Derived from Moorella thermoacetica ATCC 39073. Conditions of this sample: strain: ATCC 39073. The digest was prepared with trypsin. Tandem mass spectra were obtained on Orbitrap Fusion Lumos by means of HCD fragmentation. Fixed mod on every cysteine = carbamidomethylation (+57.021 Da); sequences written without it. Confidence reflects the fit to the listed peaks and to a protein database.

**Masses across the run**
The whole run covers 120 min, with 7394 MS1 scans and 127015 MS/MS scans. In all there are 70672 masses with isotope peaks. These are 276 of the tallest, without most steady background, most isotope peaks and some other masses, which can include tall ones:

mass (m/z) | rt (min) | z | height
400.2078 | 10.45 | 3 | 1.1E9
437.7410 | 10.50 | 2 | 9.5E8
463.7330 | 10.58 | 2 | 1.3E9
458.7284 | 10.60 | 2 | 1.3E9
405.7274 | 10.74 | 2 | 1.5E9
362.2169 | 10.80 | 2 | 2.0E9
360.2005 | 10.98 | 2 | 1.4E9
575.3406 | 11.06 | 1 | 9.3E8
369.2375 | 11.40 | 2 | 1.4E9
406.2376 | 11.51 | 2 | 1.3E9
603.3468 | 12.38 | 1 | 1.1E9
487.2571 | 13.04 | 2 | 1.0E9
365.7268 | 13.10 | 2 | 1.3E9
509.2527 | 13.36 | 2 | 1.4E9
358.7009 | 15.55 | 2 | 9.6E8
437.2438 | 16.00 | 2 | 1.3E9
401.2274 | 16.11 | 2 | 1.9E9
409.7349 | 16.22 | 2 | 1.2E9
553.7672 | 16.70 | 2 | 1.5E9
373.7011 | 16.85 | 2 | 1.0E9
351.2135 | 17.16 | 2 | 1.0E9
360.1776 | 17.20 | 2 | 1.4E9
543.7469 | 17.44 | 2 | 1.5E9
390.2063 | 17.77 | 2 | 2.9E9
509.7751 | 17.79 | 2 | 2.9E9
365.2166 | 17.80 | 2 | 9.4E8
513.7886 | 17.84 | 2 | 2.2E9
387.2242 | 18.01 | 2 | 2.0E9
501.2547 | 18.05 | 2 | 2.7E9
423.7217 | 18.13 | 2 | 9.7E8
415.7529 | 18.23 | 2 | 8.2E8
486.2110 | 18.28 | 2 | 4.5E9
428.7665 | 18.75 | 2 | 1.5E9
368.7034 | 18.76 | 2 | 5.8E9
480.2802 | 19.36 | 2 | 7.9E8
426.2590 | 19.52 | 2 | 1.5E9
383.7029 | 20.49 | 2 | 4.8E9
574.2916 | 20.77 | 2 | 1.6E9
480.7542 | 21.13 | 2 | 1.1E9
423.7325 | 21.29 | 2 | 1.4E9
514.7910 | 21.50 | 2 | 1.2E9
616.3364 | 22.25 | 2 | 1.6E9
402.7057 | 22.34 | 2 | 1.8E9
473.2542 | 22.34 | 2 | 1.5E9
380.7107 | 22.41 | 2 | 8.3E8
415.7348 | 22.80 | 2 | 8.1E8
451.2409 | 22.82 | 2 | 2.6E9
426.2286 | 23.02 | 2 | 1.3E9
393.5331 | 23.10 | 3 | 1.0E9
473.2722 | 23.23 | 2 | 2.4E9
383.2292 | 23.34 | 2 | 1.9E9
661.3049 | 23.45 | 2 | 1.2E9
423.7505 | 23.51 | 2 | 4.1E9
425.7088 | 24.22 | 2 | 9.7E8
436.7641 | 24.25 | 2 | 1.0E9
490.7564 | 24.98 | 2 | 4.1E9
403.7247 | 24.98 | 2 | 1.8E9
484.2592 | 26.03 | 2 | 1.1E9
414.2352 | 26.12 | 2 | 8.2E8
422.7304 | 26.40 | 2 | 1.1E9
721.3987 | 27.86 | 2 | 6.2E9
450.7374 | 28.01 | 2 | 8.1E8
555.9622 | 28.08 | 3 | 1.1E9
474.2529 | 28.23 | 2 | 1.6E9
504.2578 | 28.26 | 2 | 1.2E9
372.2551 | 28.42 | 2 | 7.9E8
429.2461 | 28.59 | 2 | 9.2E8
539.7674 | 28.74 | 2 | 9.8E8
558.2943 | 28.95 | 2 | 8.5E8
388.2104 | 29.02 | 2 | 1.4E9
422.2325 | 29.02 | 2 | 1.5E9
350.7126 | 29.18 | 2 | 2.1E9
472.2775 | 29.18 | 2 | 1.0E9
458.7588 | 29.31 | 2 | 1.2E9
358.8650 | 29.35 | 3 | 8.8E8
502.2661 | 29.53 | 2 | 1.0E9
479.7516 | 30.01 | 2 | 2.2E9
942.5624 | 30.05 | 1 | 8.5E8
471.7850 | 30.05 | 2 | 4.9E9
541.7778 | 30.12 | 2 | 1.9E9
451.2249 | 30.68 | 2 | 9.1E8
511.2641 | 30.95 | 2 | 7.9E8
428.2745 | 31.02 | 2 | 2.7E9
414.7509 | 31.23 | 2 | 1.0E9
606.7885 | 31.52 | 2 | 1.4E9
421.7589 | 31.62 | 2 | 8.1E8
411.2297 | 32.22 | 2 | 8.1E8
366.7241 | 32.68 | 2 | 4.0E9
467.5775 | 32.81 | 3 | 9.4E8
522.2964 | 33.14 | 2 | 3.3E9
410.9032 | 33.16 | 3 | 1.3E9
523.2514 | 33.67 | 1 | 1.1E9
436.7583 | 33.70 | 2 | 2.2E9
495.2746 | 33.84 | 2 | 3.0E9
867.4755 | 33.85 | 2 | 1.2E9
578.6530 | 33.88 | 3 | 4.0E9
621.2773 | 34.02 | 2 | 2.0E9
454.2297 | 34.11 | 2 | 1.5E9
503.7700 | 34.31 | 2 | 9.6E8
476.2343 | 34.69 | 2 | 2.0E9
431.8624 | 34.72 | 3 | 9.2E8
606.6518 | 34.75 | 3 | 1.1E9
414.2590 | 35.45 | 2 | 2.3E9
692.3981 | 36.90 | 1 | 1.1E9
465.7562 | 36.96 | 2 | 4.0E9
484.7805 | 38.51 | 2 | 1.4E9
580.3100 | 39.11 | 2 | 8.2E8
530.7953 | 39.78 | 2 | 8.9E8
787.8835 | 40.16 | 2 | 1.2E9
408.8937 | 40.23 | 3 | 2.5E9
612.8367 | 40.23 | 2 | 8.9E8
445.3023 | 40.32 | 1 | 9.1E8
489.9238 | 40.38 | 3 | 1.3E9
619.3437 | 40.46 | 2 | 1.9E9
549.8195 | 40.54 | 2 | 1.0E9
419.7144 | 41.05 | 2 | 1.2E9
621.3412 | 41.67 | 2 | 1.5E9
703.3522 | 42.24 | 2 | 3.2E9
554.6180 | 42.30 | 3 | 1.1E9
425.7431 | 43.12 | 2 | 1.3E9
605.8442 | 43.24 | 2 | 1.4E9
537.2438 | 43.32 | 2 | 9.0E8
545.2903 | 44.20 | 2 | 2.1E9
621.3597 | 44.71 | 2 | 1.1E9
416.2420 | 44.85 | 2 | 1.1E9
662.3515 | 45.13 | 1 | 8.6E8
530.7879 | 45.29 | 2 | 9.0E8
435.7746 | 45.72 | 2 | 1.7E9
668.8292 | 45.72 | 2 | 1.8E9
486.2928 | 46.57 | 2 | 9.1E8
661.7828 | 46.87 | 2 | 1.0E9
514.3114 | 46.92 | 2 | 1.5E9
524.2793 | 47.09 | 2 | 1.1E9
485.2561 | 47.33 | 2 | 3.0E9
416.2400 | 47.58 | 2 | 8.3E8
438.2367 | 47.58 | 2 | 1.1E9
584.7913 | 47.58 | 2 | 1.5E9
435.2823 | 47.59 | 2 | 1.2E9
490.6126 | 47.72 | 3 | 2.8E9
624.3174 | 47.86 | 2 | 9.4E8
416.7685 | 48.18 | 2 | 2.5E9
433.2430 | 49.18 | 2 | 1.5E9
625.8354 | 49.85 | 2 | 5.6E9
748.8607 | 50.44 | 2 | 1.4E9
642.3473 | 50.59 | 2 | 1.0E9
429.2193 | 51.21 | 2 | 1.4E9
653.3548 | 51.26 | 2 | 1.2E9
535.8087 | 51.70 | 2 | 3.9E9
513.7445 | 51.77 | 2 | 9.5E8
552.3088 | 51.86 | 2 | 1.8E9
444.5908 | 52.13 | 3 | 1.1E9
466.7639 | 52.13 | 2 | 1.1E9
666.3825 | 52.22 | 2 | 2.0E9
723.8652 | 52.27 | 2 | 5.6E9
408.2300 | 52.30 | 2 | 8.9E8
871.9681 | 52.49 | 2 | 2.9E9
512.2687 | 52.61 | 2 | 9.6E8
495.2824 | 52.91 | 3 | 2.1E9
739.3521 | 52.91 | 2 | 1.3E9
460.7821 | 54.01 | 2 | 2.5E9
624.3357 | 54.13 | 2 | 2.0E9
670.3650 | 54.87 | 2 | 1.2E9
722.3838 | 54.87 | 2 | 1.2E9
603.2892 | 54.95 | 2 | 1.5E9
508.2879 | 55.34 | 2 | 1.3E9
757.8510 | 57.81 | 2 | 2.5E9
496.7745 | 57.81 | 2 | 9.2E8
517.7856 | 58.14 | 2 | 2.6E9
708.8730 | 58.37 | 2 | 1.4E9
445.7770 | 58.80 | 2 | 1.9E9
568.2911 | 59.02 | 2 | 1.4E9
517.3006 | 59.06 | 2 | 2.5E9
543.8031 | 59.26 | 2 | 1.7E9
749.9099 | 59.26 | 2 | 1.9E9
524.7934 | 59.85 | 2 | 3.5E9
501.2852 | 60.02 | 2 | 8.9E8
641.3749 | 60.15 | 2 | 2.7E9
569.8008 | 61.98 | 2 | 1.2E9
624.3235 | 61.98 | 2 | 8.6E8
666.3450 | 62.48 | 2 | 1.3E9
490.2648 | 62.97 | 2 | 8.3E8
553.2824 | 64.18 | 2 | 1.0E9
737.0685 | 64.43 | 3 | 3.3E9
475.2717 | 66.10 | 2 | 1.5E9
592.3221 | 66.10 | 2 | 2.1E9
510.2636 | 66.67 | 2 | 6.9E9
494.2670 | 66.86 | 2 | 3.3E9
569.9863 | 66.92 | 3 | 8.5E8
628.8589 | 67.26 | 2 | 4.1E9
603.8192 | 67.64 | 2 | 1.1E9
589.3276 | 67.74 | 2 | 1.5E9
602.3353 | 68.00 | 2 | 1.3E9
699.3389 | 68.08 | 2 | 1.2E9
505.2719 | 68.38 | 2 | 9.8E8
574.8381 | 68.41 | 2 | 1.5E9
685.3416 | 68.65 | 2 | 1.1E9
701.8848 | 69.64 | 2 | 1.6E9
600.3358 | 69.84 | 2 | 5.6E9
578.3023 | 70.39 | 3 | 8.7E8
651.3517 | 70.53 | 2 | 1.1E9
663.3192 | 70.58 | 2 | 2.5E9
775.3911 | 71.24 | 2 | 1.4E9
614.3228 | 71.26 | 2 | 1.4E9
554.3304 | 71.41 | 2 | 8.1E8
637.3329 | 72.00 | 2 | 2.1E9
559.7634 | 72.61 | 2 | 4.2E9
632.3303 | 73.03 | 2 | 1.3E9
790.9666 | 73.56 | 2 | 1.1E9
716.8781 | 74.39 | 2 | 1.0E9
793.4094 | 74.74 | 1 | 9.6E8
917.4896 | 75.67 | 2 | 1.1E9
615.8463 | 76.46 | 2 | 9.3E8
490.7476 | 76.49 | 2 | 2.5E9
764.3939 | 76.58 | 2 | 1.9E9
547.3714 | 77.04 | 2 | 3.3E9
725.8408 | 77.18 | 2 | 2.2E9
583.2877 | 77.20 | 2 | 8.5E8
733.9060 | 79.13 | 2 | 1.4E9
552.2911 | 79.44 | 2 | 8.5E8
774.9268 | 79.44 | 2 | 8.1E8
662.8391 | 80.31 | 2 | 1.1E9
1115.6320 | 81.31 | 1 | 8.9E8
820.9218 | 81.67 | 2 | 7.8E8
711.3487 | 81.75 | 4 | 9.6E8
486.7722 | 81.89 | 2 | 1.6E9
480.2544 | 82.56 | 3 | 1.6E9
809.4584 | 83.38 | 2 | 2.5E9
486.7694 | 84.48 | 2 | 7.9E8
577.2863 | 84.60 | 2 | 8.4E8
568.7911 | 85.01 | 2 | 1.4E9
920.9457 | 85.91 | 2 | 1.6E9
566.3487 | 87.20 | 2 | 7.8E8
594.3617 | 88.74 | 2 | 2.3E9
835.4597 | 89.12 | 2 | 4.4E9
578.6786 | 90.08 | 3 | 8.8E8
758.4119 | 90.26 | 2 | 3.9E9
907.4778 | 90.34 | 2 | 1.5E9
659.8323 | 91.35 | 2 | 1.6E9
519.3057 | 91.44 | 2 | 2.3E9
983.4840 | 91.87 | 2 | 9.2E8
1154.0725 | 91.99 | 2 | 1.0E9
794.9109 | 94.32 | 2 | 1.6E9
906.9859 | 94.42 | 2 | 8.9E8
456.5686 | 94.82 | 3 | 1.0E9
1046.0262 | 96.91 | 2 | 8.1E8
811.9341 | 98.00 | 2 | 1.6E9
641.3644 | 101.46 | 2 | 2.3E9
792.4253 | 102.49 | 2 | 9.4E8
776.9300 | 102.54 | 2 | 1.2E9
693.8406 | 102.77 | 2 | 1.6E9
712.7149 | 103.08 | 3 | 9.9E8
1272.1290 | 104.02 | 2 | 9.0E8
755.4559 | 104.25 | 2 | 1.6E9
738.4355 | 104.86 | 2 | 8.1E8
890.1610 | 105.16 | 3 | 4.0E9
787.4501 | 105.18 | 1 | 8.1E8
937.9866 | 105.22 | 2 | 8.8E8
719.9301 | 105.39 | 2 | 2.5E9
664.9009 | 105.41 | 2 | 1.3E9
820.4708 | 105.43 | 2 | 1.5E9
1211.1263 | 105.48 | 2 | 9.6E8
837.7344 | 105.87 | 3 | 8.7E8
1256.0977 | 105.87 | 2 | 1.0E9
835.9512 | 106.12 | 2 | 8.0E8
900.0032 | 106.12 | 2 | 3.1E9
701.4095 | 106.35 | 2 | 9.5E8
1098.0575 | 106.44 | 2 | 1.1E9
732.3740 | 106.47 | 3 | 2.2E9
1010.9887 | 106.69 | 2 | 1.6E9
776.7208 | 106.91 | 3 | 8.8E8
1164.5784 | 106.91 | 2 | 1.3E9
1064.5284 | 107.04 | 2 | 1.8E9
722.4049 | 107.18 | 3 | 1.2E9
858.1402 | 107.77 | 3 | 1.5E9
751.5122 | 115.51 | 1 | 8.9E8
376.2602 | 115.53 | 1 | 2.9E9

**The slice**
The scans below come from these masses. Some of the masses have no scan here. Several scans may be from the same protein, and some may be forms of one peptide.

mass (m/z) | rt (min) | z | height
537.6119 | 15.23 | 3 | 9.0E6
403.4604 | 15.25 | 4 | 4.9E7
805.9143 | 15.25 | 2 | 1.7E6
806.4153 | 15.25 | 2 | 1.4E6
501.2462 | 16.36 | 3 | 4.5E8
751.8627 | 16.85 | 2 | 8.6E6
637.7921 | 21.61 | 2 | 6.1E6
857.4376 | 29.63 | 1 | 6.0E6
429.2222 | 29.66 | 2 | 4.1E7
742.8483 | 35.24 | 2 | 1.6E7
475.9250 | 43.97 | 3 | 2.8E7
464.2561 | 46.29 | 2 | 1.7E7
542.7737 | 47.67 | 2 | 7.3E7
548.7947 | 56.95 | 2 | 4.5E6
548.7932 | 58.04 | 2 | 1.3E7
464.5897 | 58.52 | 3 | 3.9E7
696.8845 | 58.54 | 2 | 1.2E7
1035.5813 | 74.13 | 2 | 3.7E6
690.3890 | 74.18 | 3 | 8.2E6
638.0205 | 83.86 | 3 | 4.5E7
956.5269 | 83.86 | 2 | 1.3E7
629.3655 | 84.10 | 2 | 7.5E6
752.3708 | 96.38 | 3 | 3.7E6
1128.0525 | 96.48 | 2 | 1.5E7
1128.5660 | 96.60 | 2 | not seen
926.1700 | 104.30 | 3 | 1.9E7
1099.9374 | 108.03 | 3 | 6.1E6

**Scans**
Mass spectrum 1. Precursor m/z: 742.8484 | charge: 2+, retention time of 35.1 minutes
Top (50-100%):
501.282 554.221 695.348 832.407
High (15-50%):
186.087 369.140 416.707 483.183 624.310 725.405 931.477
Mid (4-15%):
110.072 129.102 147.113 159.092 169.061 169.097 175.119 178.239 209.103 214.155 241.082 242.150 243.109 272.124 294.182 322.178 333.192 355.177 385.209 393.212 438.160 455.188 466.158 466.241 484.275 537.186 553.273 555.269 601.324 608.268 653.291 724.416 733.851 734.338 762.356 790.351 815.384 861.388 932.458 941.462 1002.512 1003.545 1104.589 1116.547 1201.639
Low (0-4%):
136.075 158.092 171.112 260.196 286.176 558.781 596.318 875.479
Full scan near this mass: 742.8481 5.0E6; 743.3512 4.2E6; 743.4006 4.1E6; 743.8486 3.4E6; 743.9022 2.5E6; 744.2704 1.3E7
Fragment matches:
mz,ion
175.12,y1 +R
466.24,y4 +GYA
553.27,y5 +S
624.31,y6 +A
695.35,y7 +A
832.41,y8 +H
416.71,y8++
931.48,y9 +V
1002.51,y10 +A
1116.55,y11 +N
558.78,y11++
241.08,b2 +[-17.0265]-QE
369.14,b3 +Q
483.18,b4 +N
554.22,b5 +A
653.29,b6 +V
790.35,b7 +H
861.39,b8 +A
158.09,y1-NH3
815.38,y8-NH3
466.16,b4-NH3
455.19,a4
762.36,a7
734.34,precursor-NH3++
171.11,int AV
209.10,int HA
243.11,int QN
110.07,imm(H)
136.08,imm(Y)
Peptide call: [-17.0265]-QEQNAVHAASGYAR (very high)
From: Acetolactate synthase (Moth_2256, Q2RG96)
Likely co-fragmented peptide: GQVPTGAGEGTTAVLK (2+), giving y1 147.11, b2 186.09, y2 260.20, y9 875.48, y11 1003.55, y12 1104.59, y13 1201.64

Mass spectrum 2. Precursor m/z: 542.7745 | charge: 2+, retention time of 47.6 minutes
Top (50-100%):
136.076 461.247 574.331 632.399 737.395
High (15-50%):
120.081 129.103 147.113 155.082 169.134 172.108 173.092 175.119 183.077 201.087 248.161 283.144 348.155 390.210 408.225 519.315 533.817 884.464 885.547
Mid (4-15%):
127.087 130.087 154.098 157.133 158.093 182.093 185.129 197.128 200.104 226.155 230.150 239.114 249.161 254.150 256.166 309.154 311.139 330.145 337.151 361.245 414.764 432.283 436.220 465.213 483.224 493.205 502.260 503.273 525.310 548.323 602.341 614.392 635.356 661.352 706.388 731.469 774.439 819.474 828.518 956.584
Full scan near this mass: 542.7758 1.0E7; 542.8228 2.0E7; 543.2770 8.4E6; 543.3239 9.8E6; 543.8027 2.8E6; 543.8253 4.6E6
Fragment matches:
mz,ion
175.12,y1 +R
390.21,y4 +GTG
461.25,y5 +A
574.33,y6 +I
737.40,y7 +Y
884.46,y8 +F
201.09,b2 +EA
348.16,b3 +F
158.09,y1-NH3
183.08,b2-H2O
330.15,b3-H2O
493.21,b4-H2O
173.09,a2
157.13,int IA-CO
185.13,int IA
283.14,int FY-CO
311.14,int FY
120.08,imm(F)
136.08,imm(Y)
Peptide call: EAFYIAGTGR (very high)
From: Acetolactate synthase (Moth_2256, Q2RG96)

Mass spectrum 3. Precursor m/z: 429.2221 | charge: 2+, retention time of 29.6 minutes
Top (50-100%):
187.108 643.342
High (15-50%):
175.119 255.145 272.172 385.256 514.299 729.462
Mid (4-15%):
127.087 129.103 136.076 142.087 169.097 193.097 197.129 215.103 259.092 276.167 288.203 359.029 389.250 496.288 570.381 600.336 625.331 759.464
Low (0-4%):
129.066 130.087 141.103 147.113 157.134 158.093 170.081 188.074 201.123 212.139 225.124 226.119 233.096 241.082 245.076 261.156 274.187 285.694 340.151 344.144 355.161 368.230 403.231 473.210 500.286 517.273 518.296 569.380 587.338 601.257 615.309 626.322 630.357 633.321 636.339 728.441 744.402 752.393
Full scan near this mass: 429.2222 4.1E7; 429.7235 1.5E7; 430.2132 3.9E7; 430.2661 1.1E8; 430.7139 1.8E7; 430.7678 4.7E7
Fragment matches:
mz,ion
175.12,y1 +R
272.17,y2 +P
385.26,y3 +L
514.30,y4 +E
643.34,y5 +E
215.10,b2 +DV
344.14,b3 +E
158.09,y1-NH3
255.15,y2-NH3
368.23,y3-NH3
496.29,y4-H2O
625.33,y5-H2O
187.11,a2
241.08,int EE-H2O
259.09,int EE
Peptide call: DVEELPR (very high)
From: Acetolactate synthase (Moth_2256, Q2RG96)
Likely co-fragmented peptide: ININEVR (2+), giving y2 274.19, y3 403.23, y4 517.27, y5 630.36, y6 744.40

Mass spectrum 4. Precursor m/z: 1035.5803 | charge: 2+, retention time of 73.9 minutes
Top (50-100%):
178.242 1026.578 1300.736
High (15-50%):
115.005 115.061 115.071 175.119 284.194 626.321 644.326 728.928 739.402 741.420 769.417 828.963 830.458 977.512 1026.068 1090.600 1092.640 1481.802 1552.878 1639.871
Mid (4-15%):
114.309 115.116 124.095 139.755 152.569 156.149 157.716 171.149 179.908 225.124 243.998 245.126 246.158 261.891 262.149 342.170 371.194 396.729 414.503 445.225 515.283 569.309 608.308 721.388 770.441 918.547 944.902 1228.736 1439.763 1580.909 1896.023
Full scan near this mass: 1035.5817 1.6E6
Fragment matches:
mz,ion
175.12,y1 +R
262.15,y2 +S
830.46,y9
977.51,y10 +F
1090.60,y11 +I
1300.74,y13 +PL
728.93,y14++ +R
828.96,y16++ +AE
284.19,b3 +ILG
769.42,b7
1092.64,b10 +PLI
1481.80,b15
741.42,b15++
1580.91,b16 +V
245.13,y2-NH3
1639.87,y16-NH3
1552.88,a16
1026.07,precursor-H2O++
1026.58,precursor-NH3++
371.19,int LGEA
Peptide call: ILGEAERPLIFAGGGVQVSR as its M+1 isotope (very high)
From: Acetolactate synthase (Moth_2256, Q2RG96)

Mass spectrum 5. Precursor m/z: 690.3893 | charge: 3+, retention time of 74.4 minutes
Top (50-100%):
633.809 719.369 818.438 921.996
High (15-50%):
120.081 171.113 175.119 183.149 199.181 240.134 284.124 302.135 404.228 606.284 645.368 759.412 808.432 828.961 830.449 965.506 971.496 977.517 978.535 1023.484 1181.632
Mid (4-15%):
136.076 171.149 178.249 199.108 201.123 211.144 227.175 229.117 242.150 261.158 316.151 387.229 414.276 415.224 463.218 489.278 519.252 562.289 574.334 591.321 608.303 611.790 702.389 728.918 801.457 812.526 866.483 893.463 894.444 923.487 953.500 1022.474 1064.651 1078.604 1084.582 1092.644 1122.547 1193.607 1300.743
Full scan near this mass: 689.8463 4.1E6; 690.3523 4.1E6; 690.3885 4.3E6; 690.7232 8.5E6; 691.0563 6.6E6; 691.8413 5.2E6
Fragment matches:
mz,ion
175.12,y1 +R
489.28,y4 +QVS
645.37,y6 +GV
702.39,y7 +G
759.41,y8 +G
830.45,y9 +A
977.52,y10 +F
1300.74,y13 +PLI
728.92,y14++ +R
828.96,y16++ +AE
922.00,y18++ +GE
978.54,y19++ +L
227.18,b2 +IL
1092.64,b10
199.18,a2
1064.65,a10
120.08,imm(F)
Peptide call: ILGEAERPLIFAGGGVQVSR (very high)
From: Acetolactate synthase (Moth_2256, Q2RG96)

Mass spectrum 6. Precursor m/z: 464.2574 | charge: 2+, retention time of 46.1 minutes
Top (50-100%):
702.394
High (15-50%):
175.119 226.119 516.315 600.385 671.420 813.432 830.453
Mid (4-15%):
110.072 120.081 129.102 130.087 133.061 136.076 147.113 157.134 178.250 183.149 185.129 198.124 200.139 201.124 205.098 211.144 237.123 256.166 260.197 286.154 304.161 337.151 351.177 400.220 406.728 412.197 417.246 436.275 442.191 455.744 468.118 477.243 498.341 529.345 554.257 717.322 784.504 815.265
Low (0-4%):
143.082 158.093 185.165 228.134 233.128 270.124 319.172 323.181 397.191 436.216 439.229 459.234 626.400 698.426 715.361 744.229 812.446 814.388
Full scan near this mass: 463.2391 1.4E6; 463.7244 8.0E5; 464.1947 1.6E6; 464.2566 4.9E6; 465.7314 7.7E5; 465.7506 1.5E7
Fragment matches:
mz,ion
175.12,y1 +R
304.16,y2 +E
417.25,y3 +I
516.32,y4 +V
702.39,y5 +W
830.45,y6 +Q
226.12,b2 +PQ
412.20,b3 +W
158.09,y1-NH3
286.15,y2-H2O
400.22,y3-NH3
812.45,y6-H2O
813.43,y6-NH3
406.73,y6-H2O++
198.12,a2
455.74,precursor-NH3++
Peptide call: PQWVIER (very high)
From: Acetolactate synthase (Moth_2256, Q2RG96)

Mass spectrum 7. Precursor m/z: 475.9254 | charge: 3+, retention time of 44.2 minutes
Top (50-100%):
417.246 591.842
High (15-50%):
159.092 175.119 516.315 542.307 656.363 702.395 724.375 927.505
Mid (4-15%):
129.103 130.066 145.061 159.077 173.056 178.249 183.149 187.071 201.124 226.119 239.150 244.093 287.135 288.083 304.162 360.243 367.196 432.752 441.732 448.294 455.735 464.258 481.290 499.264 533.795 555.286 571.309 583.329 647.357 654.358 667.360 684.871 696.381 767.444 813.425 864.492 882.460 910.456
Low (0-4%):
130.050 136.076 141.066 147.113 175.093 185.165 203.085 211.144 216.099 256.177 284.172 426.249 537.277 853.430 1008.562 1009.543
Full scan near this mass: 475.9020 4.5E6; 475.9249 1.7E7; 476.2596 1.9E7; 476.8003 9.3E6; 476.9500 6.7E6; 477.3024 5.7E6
Compared with scan 6, the neutral mass is about 498.25 Da heavier. Recurring here: that scan's y1, y2, y3, y4 and y5. Shifted by that mass: that scan's b2 to 724.38 (b7 here), b3 to 910.46 (b8 here).
Fragment matches:
mz,ion
175.12,y1 +R
304.16,y2 +E
417.25,y3 +I
516.32,y4 +V
702.40,y5 +W
927.51,y7 +PQ
464.26,y7++
542.31,y8++ +R
591.84,y9++ +V
656.36,y10++ +E
684.87,y11++ +G
244.09,b3 +GGE
499.26,b5 +VR
724.38,b7 +PQ
910.46,b8 +W
455.74,b8++
287.14,y2-NH3
813.43,y6-NH3
533.80,y8-NH3++
583.33,y9-NH3++
647.36,y10-H2O++
216.10,a3
696.38,a7
882.46,a8
159.08,int GE-CO
187.07,int GE
226.12,int PQ
256.18,int VR
481.29,int VRPQ
159.09,imm(W)
Peptide call: GGEVRPQWVIER (very high)
From: Acetolactate synthase (Moth_2256, Q2RG96)

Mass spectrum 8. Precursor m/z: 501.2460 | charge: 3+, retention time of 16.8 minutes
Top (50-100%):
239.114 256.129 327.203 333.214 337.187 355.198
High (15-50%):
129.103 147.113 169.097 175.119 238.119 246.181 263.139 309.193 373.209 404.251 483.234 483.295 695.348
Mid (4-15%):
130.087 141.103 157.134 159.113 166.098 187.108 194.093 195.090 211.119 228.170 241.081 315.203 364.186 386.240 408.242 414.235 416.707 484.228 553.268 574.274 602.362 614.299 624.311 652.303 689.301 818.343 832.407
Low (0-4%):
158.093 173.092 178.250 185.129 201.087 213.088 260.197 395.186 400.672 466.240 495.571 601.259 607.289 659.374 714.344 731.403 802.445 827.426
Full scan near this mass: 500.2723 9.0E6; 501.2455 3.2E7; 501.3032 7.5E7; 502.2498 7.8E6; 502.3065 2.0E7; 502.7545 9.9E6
Compared with scan 1, this peptide measures about 17.03 Da heavier. Shared peaks include scan 1's y1, y4, y5, y6, y7, y8 and y8++.
Fragment matches:
mz,ion
175.12,y1 +R
466.24,y4 +GYA
553.27,y5 +S
624.31,y6 +A
695.35,y7 +A
832.41,y8 +H
416.71,y8++
158.09,y1-NH3
607.29,y6-NH3
614.30,y12-NH3++
241.08,b2-NH3
652.30,b6-H2O
395.19,b7-H2O++
495.57,precursor-NH3+++
Peptide call: QEQNAVHAASGYAR (high)
From: Acetolactate synthase (Moth_2256, Q2RG96)

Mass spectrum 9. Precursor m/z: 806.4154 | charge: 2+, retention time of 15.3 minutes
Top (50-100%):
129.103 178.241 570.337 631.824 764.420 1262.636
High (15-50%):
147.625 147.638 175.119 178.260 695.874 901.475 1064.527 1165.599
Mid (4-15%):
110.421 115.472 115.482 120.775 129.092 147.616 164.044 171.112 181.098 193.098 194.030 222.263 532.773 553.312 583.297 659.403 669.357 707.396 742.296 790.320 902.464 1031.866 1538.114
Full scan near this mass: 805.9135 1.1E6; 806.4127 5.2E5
Fragment matches:
mz,ion
175.12,y1 +R
570.34,y5
707.40,y6 +H
764.42,y7 +G
901.48,y8 +H
532.77,y9++ +Y
583.30,y10++ +T
1262.64,y11 +P
631.82,y11++
695.87,y12++ +K
553.31,y5-NH3
193.10,a2
Peptide call: GYKPTYHGHPGQLR as its M+1 isotope (very high)
From: Acetolactate synthase (Moth_2256, Q2RG96)

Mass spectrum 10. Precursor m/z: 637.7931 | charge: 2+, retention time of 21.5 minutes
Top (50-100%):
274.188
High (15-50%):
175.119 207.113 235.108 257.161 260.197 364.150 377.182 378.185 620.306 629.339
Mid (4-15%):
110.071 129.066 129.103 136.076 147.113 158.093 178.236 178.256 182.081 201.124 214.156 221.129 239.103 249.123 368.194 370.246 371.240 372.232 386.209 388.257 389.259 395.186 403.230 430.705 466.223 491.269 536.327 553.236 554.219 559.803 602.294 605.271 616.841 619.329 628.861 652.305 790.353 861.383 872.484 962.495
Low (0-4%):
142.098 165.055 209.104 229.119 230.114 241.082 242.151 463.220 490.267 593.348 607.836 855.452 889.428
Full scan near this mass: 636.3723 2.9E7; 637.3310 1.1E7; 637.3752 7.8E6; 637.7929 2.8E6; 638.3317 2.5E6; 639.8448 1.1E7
Fragment matches:
mz,ion
182.08,y1 +Y
239.10,y2 +G
605.27,y6
889.43,y9 +NAV
241.08,b2-NH3
553.24,b5-H2O
554.22,b5-NH3
652.31,b6-H2O
790.35,b7-NH3
395.19,b7-H2O++
861.38,b8-NH3
430.71,b8-H2O++
466.22,b9-H2O++
230.11,a2
110.07,imm(H)
136.08,imm(Y)
Peptide call: QEQNAVHAASGY (moderate)
From: Acetolactate synthase (Moth_2256, Q2RG96), if the peptide is right

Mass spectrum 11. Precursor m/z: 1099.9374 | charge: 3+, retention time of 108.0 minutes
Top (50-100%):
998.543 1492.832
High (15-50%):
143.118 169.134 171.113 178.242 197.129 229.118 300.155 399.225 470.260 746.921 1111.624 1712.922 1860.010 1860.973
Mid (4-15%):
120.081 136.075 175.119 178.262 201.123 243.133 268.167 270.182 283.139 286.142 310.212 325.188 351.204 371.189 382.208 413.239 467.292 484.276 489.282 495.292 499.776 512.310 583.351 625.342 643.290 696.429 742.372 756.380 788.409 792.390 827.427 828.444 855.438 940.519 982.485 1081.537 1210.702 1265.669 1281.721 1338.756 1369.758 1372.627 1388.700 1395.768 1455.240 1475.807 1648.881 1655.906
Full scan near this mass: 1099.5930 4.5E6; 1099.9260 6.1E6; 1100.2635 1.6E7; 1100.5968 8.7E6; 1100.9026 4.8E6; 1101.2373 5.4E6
Fragment matches:
mz,ion
175.12,y1 +R
625.34,y5
788.41,y6 +Y
998.54,y8 +PL
499.78,y8++
1111.62,y9 +L
1210.70,y10 +V
1281.72,y11 +A
1338.76,y12 +G
1395.77,y13 +G
1492.83,y14 +P
746.92,y14++
1655.91,y15 +Y
828.44,y15++
1712.92,y16 +G
1860.01,y17 +F
171.11,b2 +AV
270.18,b3 +V
399.23,b4 +E
470.26,b5 +A
583.35,b6 +L
696.43,b7 +L
1475.81,y14-NH3
143.12,a2
1648.88,precursor++
201.12,int VE-CO
229.12,int VE
243.13,int EL
283.14,int PGGA
286.14,int EGV
300.16,int VEA
310.21,int VLP
382.21,int PGGAV
413.24,int VEAL
495.29,int PGGAVL
120.08,imm(F)
136.08,imm(Y)
Peptide call: AVVEALLDEGVELVFGYPGGAVLPLYHELAR as its M+1 isotope (high)
From: Acetolactate synthase (Moth_2256, Q2RG96)

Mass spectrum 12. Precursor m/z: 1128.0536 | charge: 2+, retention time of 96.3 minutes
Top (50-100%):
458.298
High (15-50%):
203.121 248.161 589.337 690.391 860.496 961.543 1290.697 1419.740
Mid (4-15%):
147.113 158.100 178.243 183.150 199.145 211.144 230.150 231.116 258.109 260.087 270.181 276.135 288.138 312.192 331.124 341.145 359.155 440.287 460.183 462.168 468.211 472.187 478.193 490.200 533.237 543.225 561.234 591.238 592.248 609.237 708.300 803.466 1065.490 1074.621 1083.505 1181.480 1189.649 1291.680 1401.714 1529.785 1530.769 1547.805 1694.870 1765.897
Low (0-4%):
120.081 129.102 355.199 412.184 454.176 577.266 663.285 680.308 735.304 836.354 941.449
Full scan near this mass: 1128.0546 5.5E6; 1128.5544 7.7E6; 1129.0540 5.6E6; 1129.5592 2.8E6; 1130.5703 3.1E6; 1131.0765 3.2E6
Fragment matches:
mz,ion
147.11,y1 +K
248.16,y2 +T
458.30,y4 +PI
589.34,y5 +M
690.39,y6 +T
803.47,y7 +I
860.50,y8 +G
961.54,y9 +T
1074.62,y10 +I
1189.65,y11 +D
1290.70,y12 +T
1419.74,y13 +E
1547.81,y14 +Q
1694.87,y15 +F
1765.90,y16 +A
231.12,b2 +MV
288.14,b3 +G
490.20,b5 +SD
561.23,b6 +A
708.30,b7 +F
836.35,b8 +Q
1181.48,b11 +ETD
129.10,y1-H2O
230.15,y2-H2O
440.29,y4-H2O
1529.79,y14-H2O
1530.77,y14-NH3
472.19,b5-H2O
543.23,b6-H2O
203.12,a2
533.24,a6
680.31,a7
183.15,int PI-CO
211.14,int PI
258.11,int QE
260.09,int GSD
276.14,int FQ
312.19,int PIT
331.12,int GSDA
341.15,int QET-H2O
359.16,int QET
120.08,imm(F)
Peptide call: MVGSDAFQETDITGITMPITK (very high)
From: Acetolactate synthase (Moth_2256, Q2RG96)

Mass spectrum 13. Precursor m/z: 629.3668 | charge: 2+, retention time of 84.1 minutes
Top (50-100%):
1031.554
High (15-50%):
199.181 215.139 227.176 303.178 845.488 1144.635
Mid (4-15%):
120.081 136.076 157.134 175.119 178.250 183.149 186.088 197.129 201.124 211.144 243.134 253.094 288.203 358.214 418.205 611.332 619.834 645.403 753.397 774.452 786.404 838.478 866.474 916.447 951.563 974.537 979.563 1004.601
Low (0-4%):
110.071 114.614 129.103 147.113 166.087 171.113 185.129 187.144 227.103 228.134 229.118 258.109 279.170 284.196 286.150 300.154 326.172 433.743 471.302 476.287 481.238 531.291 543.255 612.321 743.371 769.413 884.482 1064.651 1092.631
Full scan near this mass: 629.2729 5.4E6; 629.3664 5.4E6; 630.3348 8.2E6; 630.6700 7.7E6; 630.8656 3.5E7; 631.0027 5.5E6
Compared with scan 5, this peptide measures about 811.43 Da lighter. Shared peaks include scan 5's b2 and b10. Shifted by that mass: that scan's y10 to 166.09 (y1 here).
Fragment matches:
mz,ion
166.09,y1 +F
279.17,y2 +I
645.40,y5 +RPL
774.45,y6 +E
845.49,y7 +A
974.54,y8 +E
1031.55,y9 +G
1144.64,y10 +L
227.18,b2 +IL
284.20,b3 +G
769.41,b7
866.47,b8 +P
433.74,b8++
979.56,b9 +L
1092.63,b10 +I
199.18,a2
838.48,a8
951.56,a9
1064.65,a10
171.11,int LG
183.15,int PL-CO
211.14,int PL
258.11,int GEA
286.15,int ER
300.15,int LGE
120.08,imm(F)
Peptide call: ILGEAERPLIF (very high)
From: Acetolactate synthase (Moth_2256, Q2RG96)

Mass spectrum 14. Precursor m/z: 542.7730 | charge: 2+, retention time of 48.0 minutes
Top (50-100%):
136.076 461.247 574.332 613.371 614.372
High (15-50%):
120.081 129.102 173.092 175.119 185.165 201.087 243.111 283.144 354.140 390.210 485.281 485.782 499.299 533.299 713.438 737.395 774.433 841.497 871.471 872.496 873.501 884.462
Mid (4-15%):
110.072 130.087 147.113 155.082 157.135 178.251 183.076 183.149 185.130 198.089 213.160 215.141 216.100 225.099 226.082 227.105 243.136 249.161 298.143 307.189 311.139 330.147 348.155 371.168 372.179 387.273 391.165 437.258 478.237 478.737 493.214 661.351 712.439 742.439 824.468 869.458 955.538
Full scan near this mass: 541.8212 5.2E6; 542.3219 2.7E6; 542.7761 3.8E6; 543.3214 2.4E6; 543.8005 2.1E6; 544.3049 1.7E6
The same precursor as scan 2 and at about the same time. Shared peaks include scan 2's b2, b3, y1, y4, y5, y6, y7 and y8.
Fragment matches:
mz,ion
175.12,y1 +R
390.21,y4 +GTG
461.25,y5 +A
574.33,y6 +I
737.40,y7 +Y
884.46,y8 +F
201.09,b2 +EA
348.16,b3 +F
183.08,b2-H2O
330.15,b3-H2O
493.21,b4-H2O
173.09,a2
198.09,int GTG-H2O
216.10,int GTG
120.08,imm(F)
136.08,imm(Y)
Peptide call: EAFYIAGTGR (very high)
From: Acetolactate synthase (Moth_2256, Q2RG96)

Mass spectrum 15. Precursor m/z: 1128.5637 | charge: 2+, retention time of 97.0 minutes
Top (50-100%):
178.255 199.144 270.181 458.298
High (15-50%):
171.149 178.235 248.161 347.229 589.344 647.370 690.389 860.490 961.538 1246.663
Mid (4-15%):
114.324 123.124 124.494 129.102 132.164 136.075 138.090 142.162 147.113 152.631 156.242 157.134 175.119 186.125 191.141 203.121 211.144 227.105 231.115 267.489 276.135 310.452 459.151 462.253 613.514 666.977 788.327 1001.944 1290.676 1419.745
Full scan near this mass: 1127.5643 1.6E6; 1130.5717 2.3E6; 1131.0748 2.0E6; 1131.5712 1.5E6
Fragment matches:
mz,ion
147.11,y1 +K
248.16,y2 +T
458.30,y4 +PI
589.34,y5 +M
690.39,y6 +T
860.49,y8 +GI
961.54,y9 +T
1290.68,y12 +TDI
1419.75,y13 +E
231.12,b2 +MV
129.10,y1-H2O
203.12,a2
Peptide call: MVGSDAFQETDITGITMPITK as its M+1 isotope (high)
From: Acetolactate synthase (Moth_2256, Q2RG96)

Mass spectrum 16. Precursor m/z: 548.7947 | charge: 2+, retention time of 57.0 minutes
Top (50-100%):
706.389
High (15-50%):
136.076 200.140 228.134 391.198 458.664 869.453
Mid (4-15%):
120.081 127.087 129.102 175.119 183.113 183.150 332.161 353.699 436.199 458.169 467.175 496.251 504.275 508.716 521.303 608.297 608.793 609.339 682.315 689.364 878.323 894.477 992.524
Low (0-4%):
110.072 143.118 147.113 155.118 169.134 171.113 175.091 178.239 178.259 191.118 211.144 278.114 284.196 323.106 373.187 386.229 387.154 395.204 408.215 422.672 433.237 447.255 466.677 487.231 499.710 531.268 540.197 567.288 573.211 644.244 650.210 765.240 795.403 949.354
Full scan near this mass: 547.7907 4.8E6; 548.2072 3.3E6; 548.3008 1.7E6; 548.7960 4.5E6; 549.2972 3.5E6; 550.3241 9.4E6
Fragment matches:
mz,ion
175.12,y1 +R
395.20,y3 +YG
496.25,y4 +T
609.34,y5 +L
706.39,y6 +P
353.70,y6++
869.45,y7 +Y
228.13,b2 +NL
391.20,b3 +Y
689.36,y6-NH3
373.19,b3-H2O
200.14,a2
183.15,int PL-CO
211.14,int PL
136.08,imm(Y)
Peptide call: NLYPLTYGR (very high)
From: Acetolactate synthase (Moth_2256, Q2RG96)

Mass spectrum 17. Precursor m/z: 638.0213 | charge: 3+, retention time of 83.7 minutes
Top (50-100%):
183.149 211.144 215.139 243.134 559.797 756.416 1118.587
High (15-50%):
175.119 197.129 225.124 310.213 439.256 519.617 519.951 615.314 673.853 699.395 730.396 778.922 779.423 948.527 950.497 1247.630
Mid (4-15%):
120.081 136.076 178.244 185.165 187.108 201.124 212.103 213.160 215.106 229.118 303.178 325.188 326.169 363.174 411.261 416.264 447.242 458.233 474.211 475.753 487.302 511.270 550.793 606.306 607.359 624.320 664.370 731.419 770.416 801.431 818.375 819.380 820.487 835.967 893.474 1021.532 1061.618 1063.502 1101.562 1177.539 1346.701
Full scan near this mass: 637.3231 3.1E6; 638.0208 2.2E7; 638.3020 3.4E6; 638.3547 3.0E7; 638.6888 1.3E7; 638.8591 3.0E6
Fragment matches:
mz,ion
175.12,y1 +R
303.18,y2 +Q
416.26,y3 +L
699.40,y5 +PW
756.42,y6 +G
893.47,y7 +H
447.24,y7++
950.50,y8 +G
475.75,y8++
1021.53,y9 +A
511.27,y9++
1118.59,y10 +P
559.80,y10++
1247.63,y11 +E
624.32,y11++
1346.70,y12 +V
673.85,y12++
730.40,y13++ +L
778.92,y14++ +P
519.62,y14+++
243.13,b2 +EL
1101.56,y10-NH3
615.31,y11-H2O++
225.12,b2-H2O
215.14,a2
183.15,int LP-CO
185.17,int LV-CO
201.12,int VE-CO
211.14,int LP
213.16,int LV
229.12,int VE
310.21,int PLV
326.17,int VEP
439.26,int PLVE
519.95,y14+++ isotope
779.42,y14++ isotope
Peptide call: ELLPLVEPAGHGPWLQR (very high)
From: Acetolactate synthase (Moth_2256, Q2RG96)

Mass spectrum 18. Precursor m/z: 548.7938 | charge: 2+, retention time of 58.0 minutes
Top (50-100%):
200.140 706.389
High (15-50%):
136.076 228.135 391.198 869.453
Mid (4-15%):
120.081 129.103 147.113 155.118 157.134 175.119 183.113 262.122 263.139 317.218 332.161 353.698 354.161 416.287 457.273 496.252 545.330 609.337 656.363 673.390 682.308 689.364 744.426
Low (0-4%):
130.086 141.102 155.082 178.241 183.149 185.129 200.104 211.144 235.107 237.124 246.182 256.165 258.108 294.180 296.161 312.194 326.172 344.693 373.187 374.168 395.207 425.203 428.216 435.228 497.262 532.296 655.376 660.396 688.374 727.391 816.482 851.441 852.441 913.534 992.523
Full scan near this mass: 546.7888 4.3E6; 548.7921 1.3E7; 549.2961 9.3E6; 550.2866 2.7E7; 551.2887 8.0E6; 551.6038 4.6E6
Same precursor as scan 16. Shared peaks include scan 16's b3, y1, y3, y4, y5, y6, y6++ and y7.
Fragment matches:
mz,ion
175.12,y1 +R
395.21,y3 +YG
496.25,y4 +T
609.34,y5 +L
706.39,y6 +P
353.70,y6++
869.45,y7 +Y
435.23,y7++
228.14,b2 +NL
391.20,b3 +Y
688.37,y6-H2O
689.36,y6-NH3
344.69,y6-H2O++
851.44,y7-H2O
373.19,b3-H2O
374.17,b3-NH3
200.14,a2
183.15,int PL-CO
211.14,int PL
294.18,int PLT-H2O
312.19,int PLT
136.08,imm(Y)
Peptide call: NLYPLTYGR (very high)
From: Acetolactate synthase (Moth_2256, Q2RG96)

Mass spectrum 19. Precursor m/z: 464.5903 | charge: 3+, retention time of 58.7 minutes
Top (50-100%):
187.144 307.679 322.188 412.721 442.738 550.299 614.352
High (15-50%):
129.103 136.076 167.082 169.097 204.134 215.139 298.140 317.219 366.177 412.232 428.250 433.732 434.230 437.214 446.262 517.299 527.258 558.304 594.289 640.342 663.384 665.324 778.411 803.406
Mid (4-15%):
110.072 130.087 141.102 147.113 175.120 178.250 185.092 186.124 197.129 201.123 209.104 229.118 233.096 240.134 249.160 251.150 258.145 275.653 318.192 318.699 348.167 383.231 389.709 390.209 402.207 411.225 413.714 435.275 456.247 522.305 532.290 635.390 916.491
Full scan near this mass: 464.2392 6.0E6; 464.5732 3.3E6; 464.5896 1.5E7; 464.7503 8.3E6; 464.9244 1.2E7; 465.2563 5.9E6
Fragment matches:
mz,ion
147.11,y1 +K
204.13,y2 +G
317.22,y3 +I
446.26,y4 +E
517.30,y5 +A
614.35,y6 +P
307.68,y6++
322.19,b3 +IAH
435.28,b4 +L
550.30,b5 +D
275.65,b5++
663.38,b6 +I
778.41,b7 +D
389.71,b7++
129.10,y1-H2O
130.09,y1-NH3
186.12,y2-H2O
428.25,y4-H2O
532.29,b5-H2O
522.31,a5
635.39,a6
141.10,int PA-CO
169.10,int PA
201.12,int LD-CO
209.10,int AH
229.12,int LD
251.15,int HL
298.14,int PAE
366.18,int HLD
411.23,int PAEI
437.21,int AHLD
110.07,imm(H)
Peptide call: IAHLDIDPAEIGK (very high)
From: Acetolactate synthase (Moth_2256, Q2RG96)
Likely co-fragmented peptide: EMLTLYLDHQK (3+), giving y3 412.23, y4 527.26, y5 640.34, y6 803.41, y7 916.49

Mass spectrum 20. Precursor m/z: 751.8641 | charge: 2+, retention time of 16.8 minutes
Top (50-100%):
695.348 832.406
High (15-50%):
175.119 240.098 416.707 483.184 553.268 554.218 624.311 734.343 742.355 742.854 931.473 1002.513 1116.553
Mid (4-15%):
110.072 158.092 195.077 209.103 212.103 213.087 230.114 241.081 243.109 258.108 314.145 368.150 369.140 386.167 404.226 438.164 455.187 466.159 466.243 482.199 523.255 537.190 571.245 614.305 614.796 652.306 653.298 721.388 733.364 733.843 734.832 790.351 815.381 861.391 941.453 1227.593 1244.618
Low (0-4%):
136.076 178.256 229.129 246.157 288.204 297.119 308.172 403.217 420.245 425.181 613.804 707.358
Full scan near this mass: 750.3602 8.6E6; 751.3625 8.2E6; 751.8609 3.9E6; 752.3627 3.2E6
Fragment matches:
mz,ion
175.12,y1 +R
246.16,y2 +A
466.24,y4 +GY
553.27,y5 +S
624.31,y6 +A
695.35,y7 +A
832.41,y8 +H
416.71,y8++
931.47,y9 +V
1002.51,y10 +A
1116.55,y11 +N
1244.62,y12 +Q
258.11,b2 +QE
386.17,b3 +Q
571.25,b5 +NA
158.09,y1-NH3
229.13,y2-NH3
815.38,y8-NH3
1227.59,y12-NH3
613.80,y12-H2O++
240.10,b2-H2O
241.08,b2-NH3
369.14,b3-NH3
482.20,b4-H2O
483.18,b4-NH3
554.22,b5-NH3
652.31,b6-H2O
790.35,b7-NH3
861.39,b8-NH3
230.11,a2
742.36,precursor-H2O++
742.85,precursor-NH3++
209.10,int HA
243.11,int QN
308.17,int AVH
314.15,int QNA
110.07,imm(H)
136.08,imm(Y)
614.31,y12-H2O++ isotope
Peptide call: QEQNAVHAASGYAR as its M+1 isotope (very high)
From: Acetolactate synthase (Moth_2256, Q2RG96)

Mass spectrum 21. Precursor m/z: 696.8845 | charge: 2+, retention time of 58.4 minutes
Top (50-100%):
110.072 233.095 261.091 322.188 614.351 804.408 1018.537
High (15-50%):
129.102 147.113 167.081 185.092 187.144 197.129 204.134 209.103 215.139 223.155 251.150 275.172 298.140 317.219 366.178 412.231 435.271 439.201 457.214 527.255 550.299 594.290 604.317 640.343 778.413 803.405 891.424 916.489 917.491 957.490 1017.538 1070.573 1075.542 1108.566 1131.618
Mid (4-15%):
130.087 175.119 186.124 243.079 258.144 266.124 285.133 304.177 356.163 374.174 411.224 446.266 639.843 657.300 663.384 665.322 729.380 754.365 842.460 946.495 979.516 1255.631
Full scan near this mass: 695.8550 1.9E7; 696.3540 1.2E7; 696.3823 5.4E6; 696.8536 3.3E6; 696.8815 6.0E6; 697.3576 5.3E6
Fragment matches:
mz,ion
147.11,y1 +K
204.13,y2 +G
317.22,y3 +I
446.27,y4 +E
614.35,y6 +PA
729.38,y7 +D
842.46,y8 +I
957.49,y9 +D
1070.57,y10 +L
604.32,y11++ +H
639.84,y12++ +A
322.19,b3 +IAH
435.27,b4 +L
550.30,b5 +D
663.38,b6 +I
778.41,b7 +D
946.50,b9 +PA
1075.54,b10 +E
129.10,y1-H2O
130.09,y1-NH3
186.12,y2-H2O
304.18,b3-H2O
209.10,int AH
223.16,int HL-CO
251.15,int HL
298.14,int PAE
366.18,int HLD
411.22,int PAEI
110.07,imm(H)
640.34,y12++ isotope
Peptide call: IAHLDIDPAEIGK as its M+1 isotope (very high)
From: Acetolactate synthase (Moth_2256, Q2RG96)

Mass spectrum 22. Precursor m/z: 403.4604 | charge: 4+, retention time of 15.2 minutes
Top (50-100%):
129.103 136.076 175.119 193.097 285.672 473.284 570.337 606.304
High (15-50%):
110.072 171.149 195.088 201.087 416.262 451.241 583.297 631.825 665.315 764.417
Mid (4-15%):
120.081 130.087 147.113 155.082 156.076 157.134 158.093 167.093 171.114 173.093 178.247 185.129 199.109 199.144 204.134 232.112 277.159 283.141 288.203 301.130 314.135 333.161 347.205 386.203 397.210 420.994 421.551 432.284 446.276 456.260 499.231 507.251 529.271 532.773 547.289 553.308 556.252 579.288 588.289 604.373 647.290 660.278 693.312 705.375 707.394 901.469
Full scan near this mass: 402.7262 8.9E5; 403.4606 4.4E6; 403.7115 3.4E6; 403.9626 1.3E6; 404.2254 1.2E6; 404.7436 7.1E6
Fragment matches:
mz,ion
175.12,y1 +R
288.20,y2 +L
416.26,y3 +Q
473.28,y4 +G
570.34,y5 +P
285.67,y5++
707.39,y6 +H
764.42,y7 +G
901.47,y8 +H
451.24,y8++
532.77,y9++ +Y
583.30,y10++ +T
631.83,y11++ +P
421.55,y11+++
547.29,b5
283.14,b7+++ +YH
158.09,y1-NH3
456.26,y4-NH3
553.31,y5-NH3
277.16,y5-NH3++
193.10,a2
155.08,int PG
167.09,int HG-CO
171.11,int PT-CO
195.09,int HG
199.11,int PT
301.13,int YH
499.23,int PTYH
556.25,int PTYHG
693.31,int PTYHGH
110.07,imm(H)
136.08,imm(Y)
Peptide call: GYKPTYHGHPGQLR (very high)
From: Acetolactate synthase (Moth_2256, Q2RG96)

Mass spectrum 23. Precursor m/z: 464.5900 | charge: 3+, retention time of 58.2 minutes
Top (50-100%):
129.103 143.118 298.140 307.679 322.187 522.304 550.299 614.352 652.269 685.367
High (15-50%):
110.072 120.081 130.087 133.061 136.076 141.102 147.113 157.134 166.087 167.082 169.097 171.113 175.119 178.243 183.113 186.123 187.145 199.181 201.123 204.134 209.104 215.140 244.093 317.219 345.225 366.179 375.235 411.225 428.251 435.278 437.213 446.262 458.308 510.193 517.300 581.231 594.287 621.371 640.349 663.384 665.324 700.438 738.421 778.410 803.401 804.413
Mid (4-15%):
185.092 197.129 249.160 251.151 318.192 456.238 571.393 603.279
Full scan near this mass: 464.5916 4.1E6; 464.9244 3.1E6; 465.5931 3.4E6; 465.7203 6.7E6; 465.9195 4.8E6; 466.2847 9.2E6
The same precursor as scan 19 and at about the same time. Shared peaks include that scan's b7, y1, y2, y3, y4, y5, y6 and y6++.
Fragment matches:
mz,ion
147.11,y1 +K
204.13,y2 +G
317.22,y3 +I
446.26,y4 +E
517.30,y5 +A
614.35,y6 +P
307.68,y6++
322.19,b3 +IAH
550.30,b5 +LD
663.38,b6 +I
778.41,b7 +D
129.10,y1-H2O
130.09,y1-NH3
186.12,y2-H2O
428.25,y4-H2O
157.13,a2
522.30,a5
298.14,int PAE
366.18,int HLD
411.23,int PAEI
437.21,int AHLD
110.07,imm(H)
Peptide call: IAHLDIDPAEIGK (very high)
From: Acetolactate synthase (Moth_2256, Q2RG96)

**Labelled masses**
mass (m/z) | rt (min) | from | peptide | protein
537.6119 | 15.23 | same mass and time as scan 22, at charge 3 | GYKPTYHGHPGQLR | Acetolactate synthase (Q2RG96)
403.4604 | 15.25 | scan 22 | GYKPTYHGHPGQLR | Acetolactate synthase (Q2RG96)
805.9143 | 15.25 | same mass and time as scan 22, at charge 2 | GYKPTYHGHPGQLR | Acetolactate synthase (Q2RG96)
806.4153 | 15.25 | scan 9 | GYKPTYHGHPGQLR as its M+1 isotope | Acetolactate synthase (Q2RG96)
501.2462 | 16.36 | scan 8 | QEQNAVHAASGYAR | Acetolactate synthase (Q2RG96)
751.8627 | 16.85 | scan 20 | QEQNAVHAASGYAR as its M+1 isotope | Acetolactate synthase (Q2RG96)
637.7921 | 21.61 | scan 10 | QEQNAVHAASGY (uncertain) | Acetolactate synthase (Q2RG96), if the peptide is right
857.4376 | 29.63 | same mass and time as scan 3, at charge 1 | DVEELPR | Acetolactate synthase (Q2RG96)
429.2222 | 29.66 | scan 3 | DVEELPR | Acetolactate synthase (Q2RG96)
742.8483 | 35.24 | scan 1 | [-17.0265]-QEQNAVHAASGYAR | Acetolactate synthase (Q2RG96)
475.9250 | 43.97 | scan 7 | GGEVRPQWVIER | Acetolactate synthase (Q2RG96)
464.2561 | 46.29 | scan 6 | PQWVIER | Acetolactate synthase (Q2RG96)
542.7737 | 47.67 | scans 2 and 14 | EAFYIAGTGR | Acetolactate synthase (Q2RG96)
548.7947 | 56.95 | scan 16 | NLYPLTYGR | Acetolactate synthase (Q2RG96)
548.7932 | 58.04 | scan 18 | NLYPLTYGR | Acetolactate synthase (Q2RG96)
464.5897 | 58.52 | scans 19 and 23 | IAHLDIDPAEIGK | Acetolactate synthase (Q2RG96)
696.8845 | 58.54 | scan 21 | IAHLDIDPAEIGK as its M+1 isotope | Acetolactate synthase (Q2RG96)
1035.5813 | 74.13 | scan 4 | ILGEAERPLIFAGGGVQVSR as its M+1 isotope | Acetolactate synthase (Q2RG96)
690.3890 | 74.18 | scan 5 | ILGEAERPLIFAGGGVQVSR | Acetolactate synthase (Q2RG96)
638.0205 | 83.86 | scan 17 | ELLPLVEPAGHGPWLQR | Acetolactate synthase (Q2RG96)
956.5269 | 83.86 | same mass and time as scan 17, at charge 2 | ELLPLVEPAGHGPWLQR | Acetolactate synthase (Q2RG96)
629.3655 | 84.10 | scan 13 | ILGEAERPLIF | Acetolactate synthase (Q2RG96)
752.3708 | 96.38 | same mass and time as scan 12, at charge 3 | MVGSDAFQETDITGITMPITK | Acetolactate synthase (Q2RG96)
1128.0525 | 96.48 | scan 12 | MVGSDAFQETDITGITMPITK | Acetolactate synthase (Q2RG96)
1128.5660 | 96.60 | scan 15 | MVGSDAFQETDITGITMPITK as its M+1 isotope | Acetolactate synthase (Q2RG96)
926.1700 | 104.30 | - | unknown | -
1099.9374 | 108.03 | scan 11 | AVVEALLDEGVELVFGYPGGAVLPLYHELAR as its M+1 isotope | Acetolactate synthase (Q2RG96)

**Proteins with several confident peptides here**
- Scans 1, 2, 3, 4, 5, 6, 7, 8, 9, 11, 12, 13, 14, 15, 16, 17, 18, 19, 20, 21, 22 and 23: 13 peptides of Acetolactate synthase (Moth_2256, Q2RG96). These scans cover residues 13-43, 53-66, 110-130, 137-143, 147-156, 185-198, 203-222, 301-313, 331-347 and 353-373 of its 560 residues. Scan 10 may belong here too.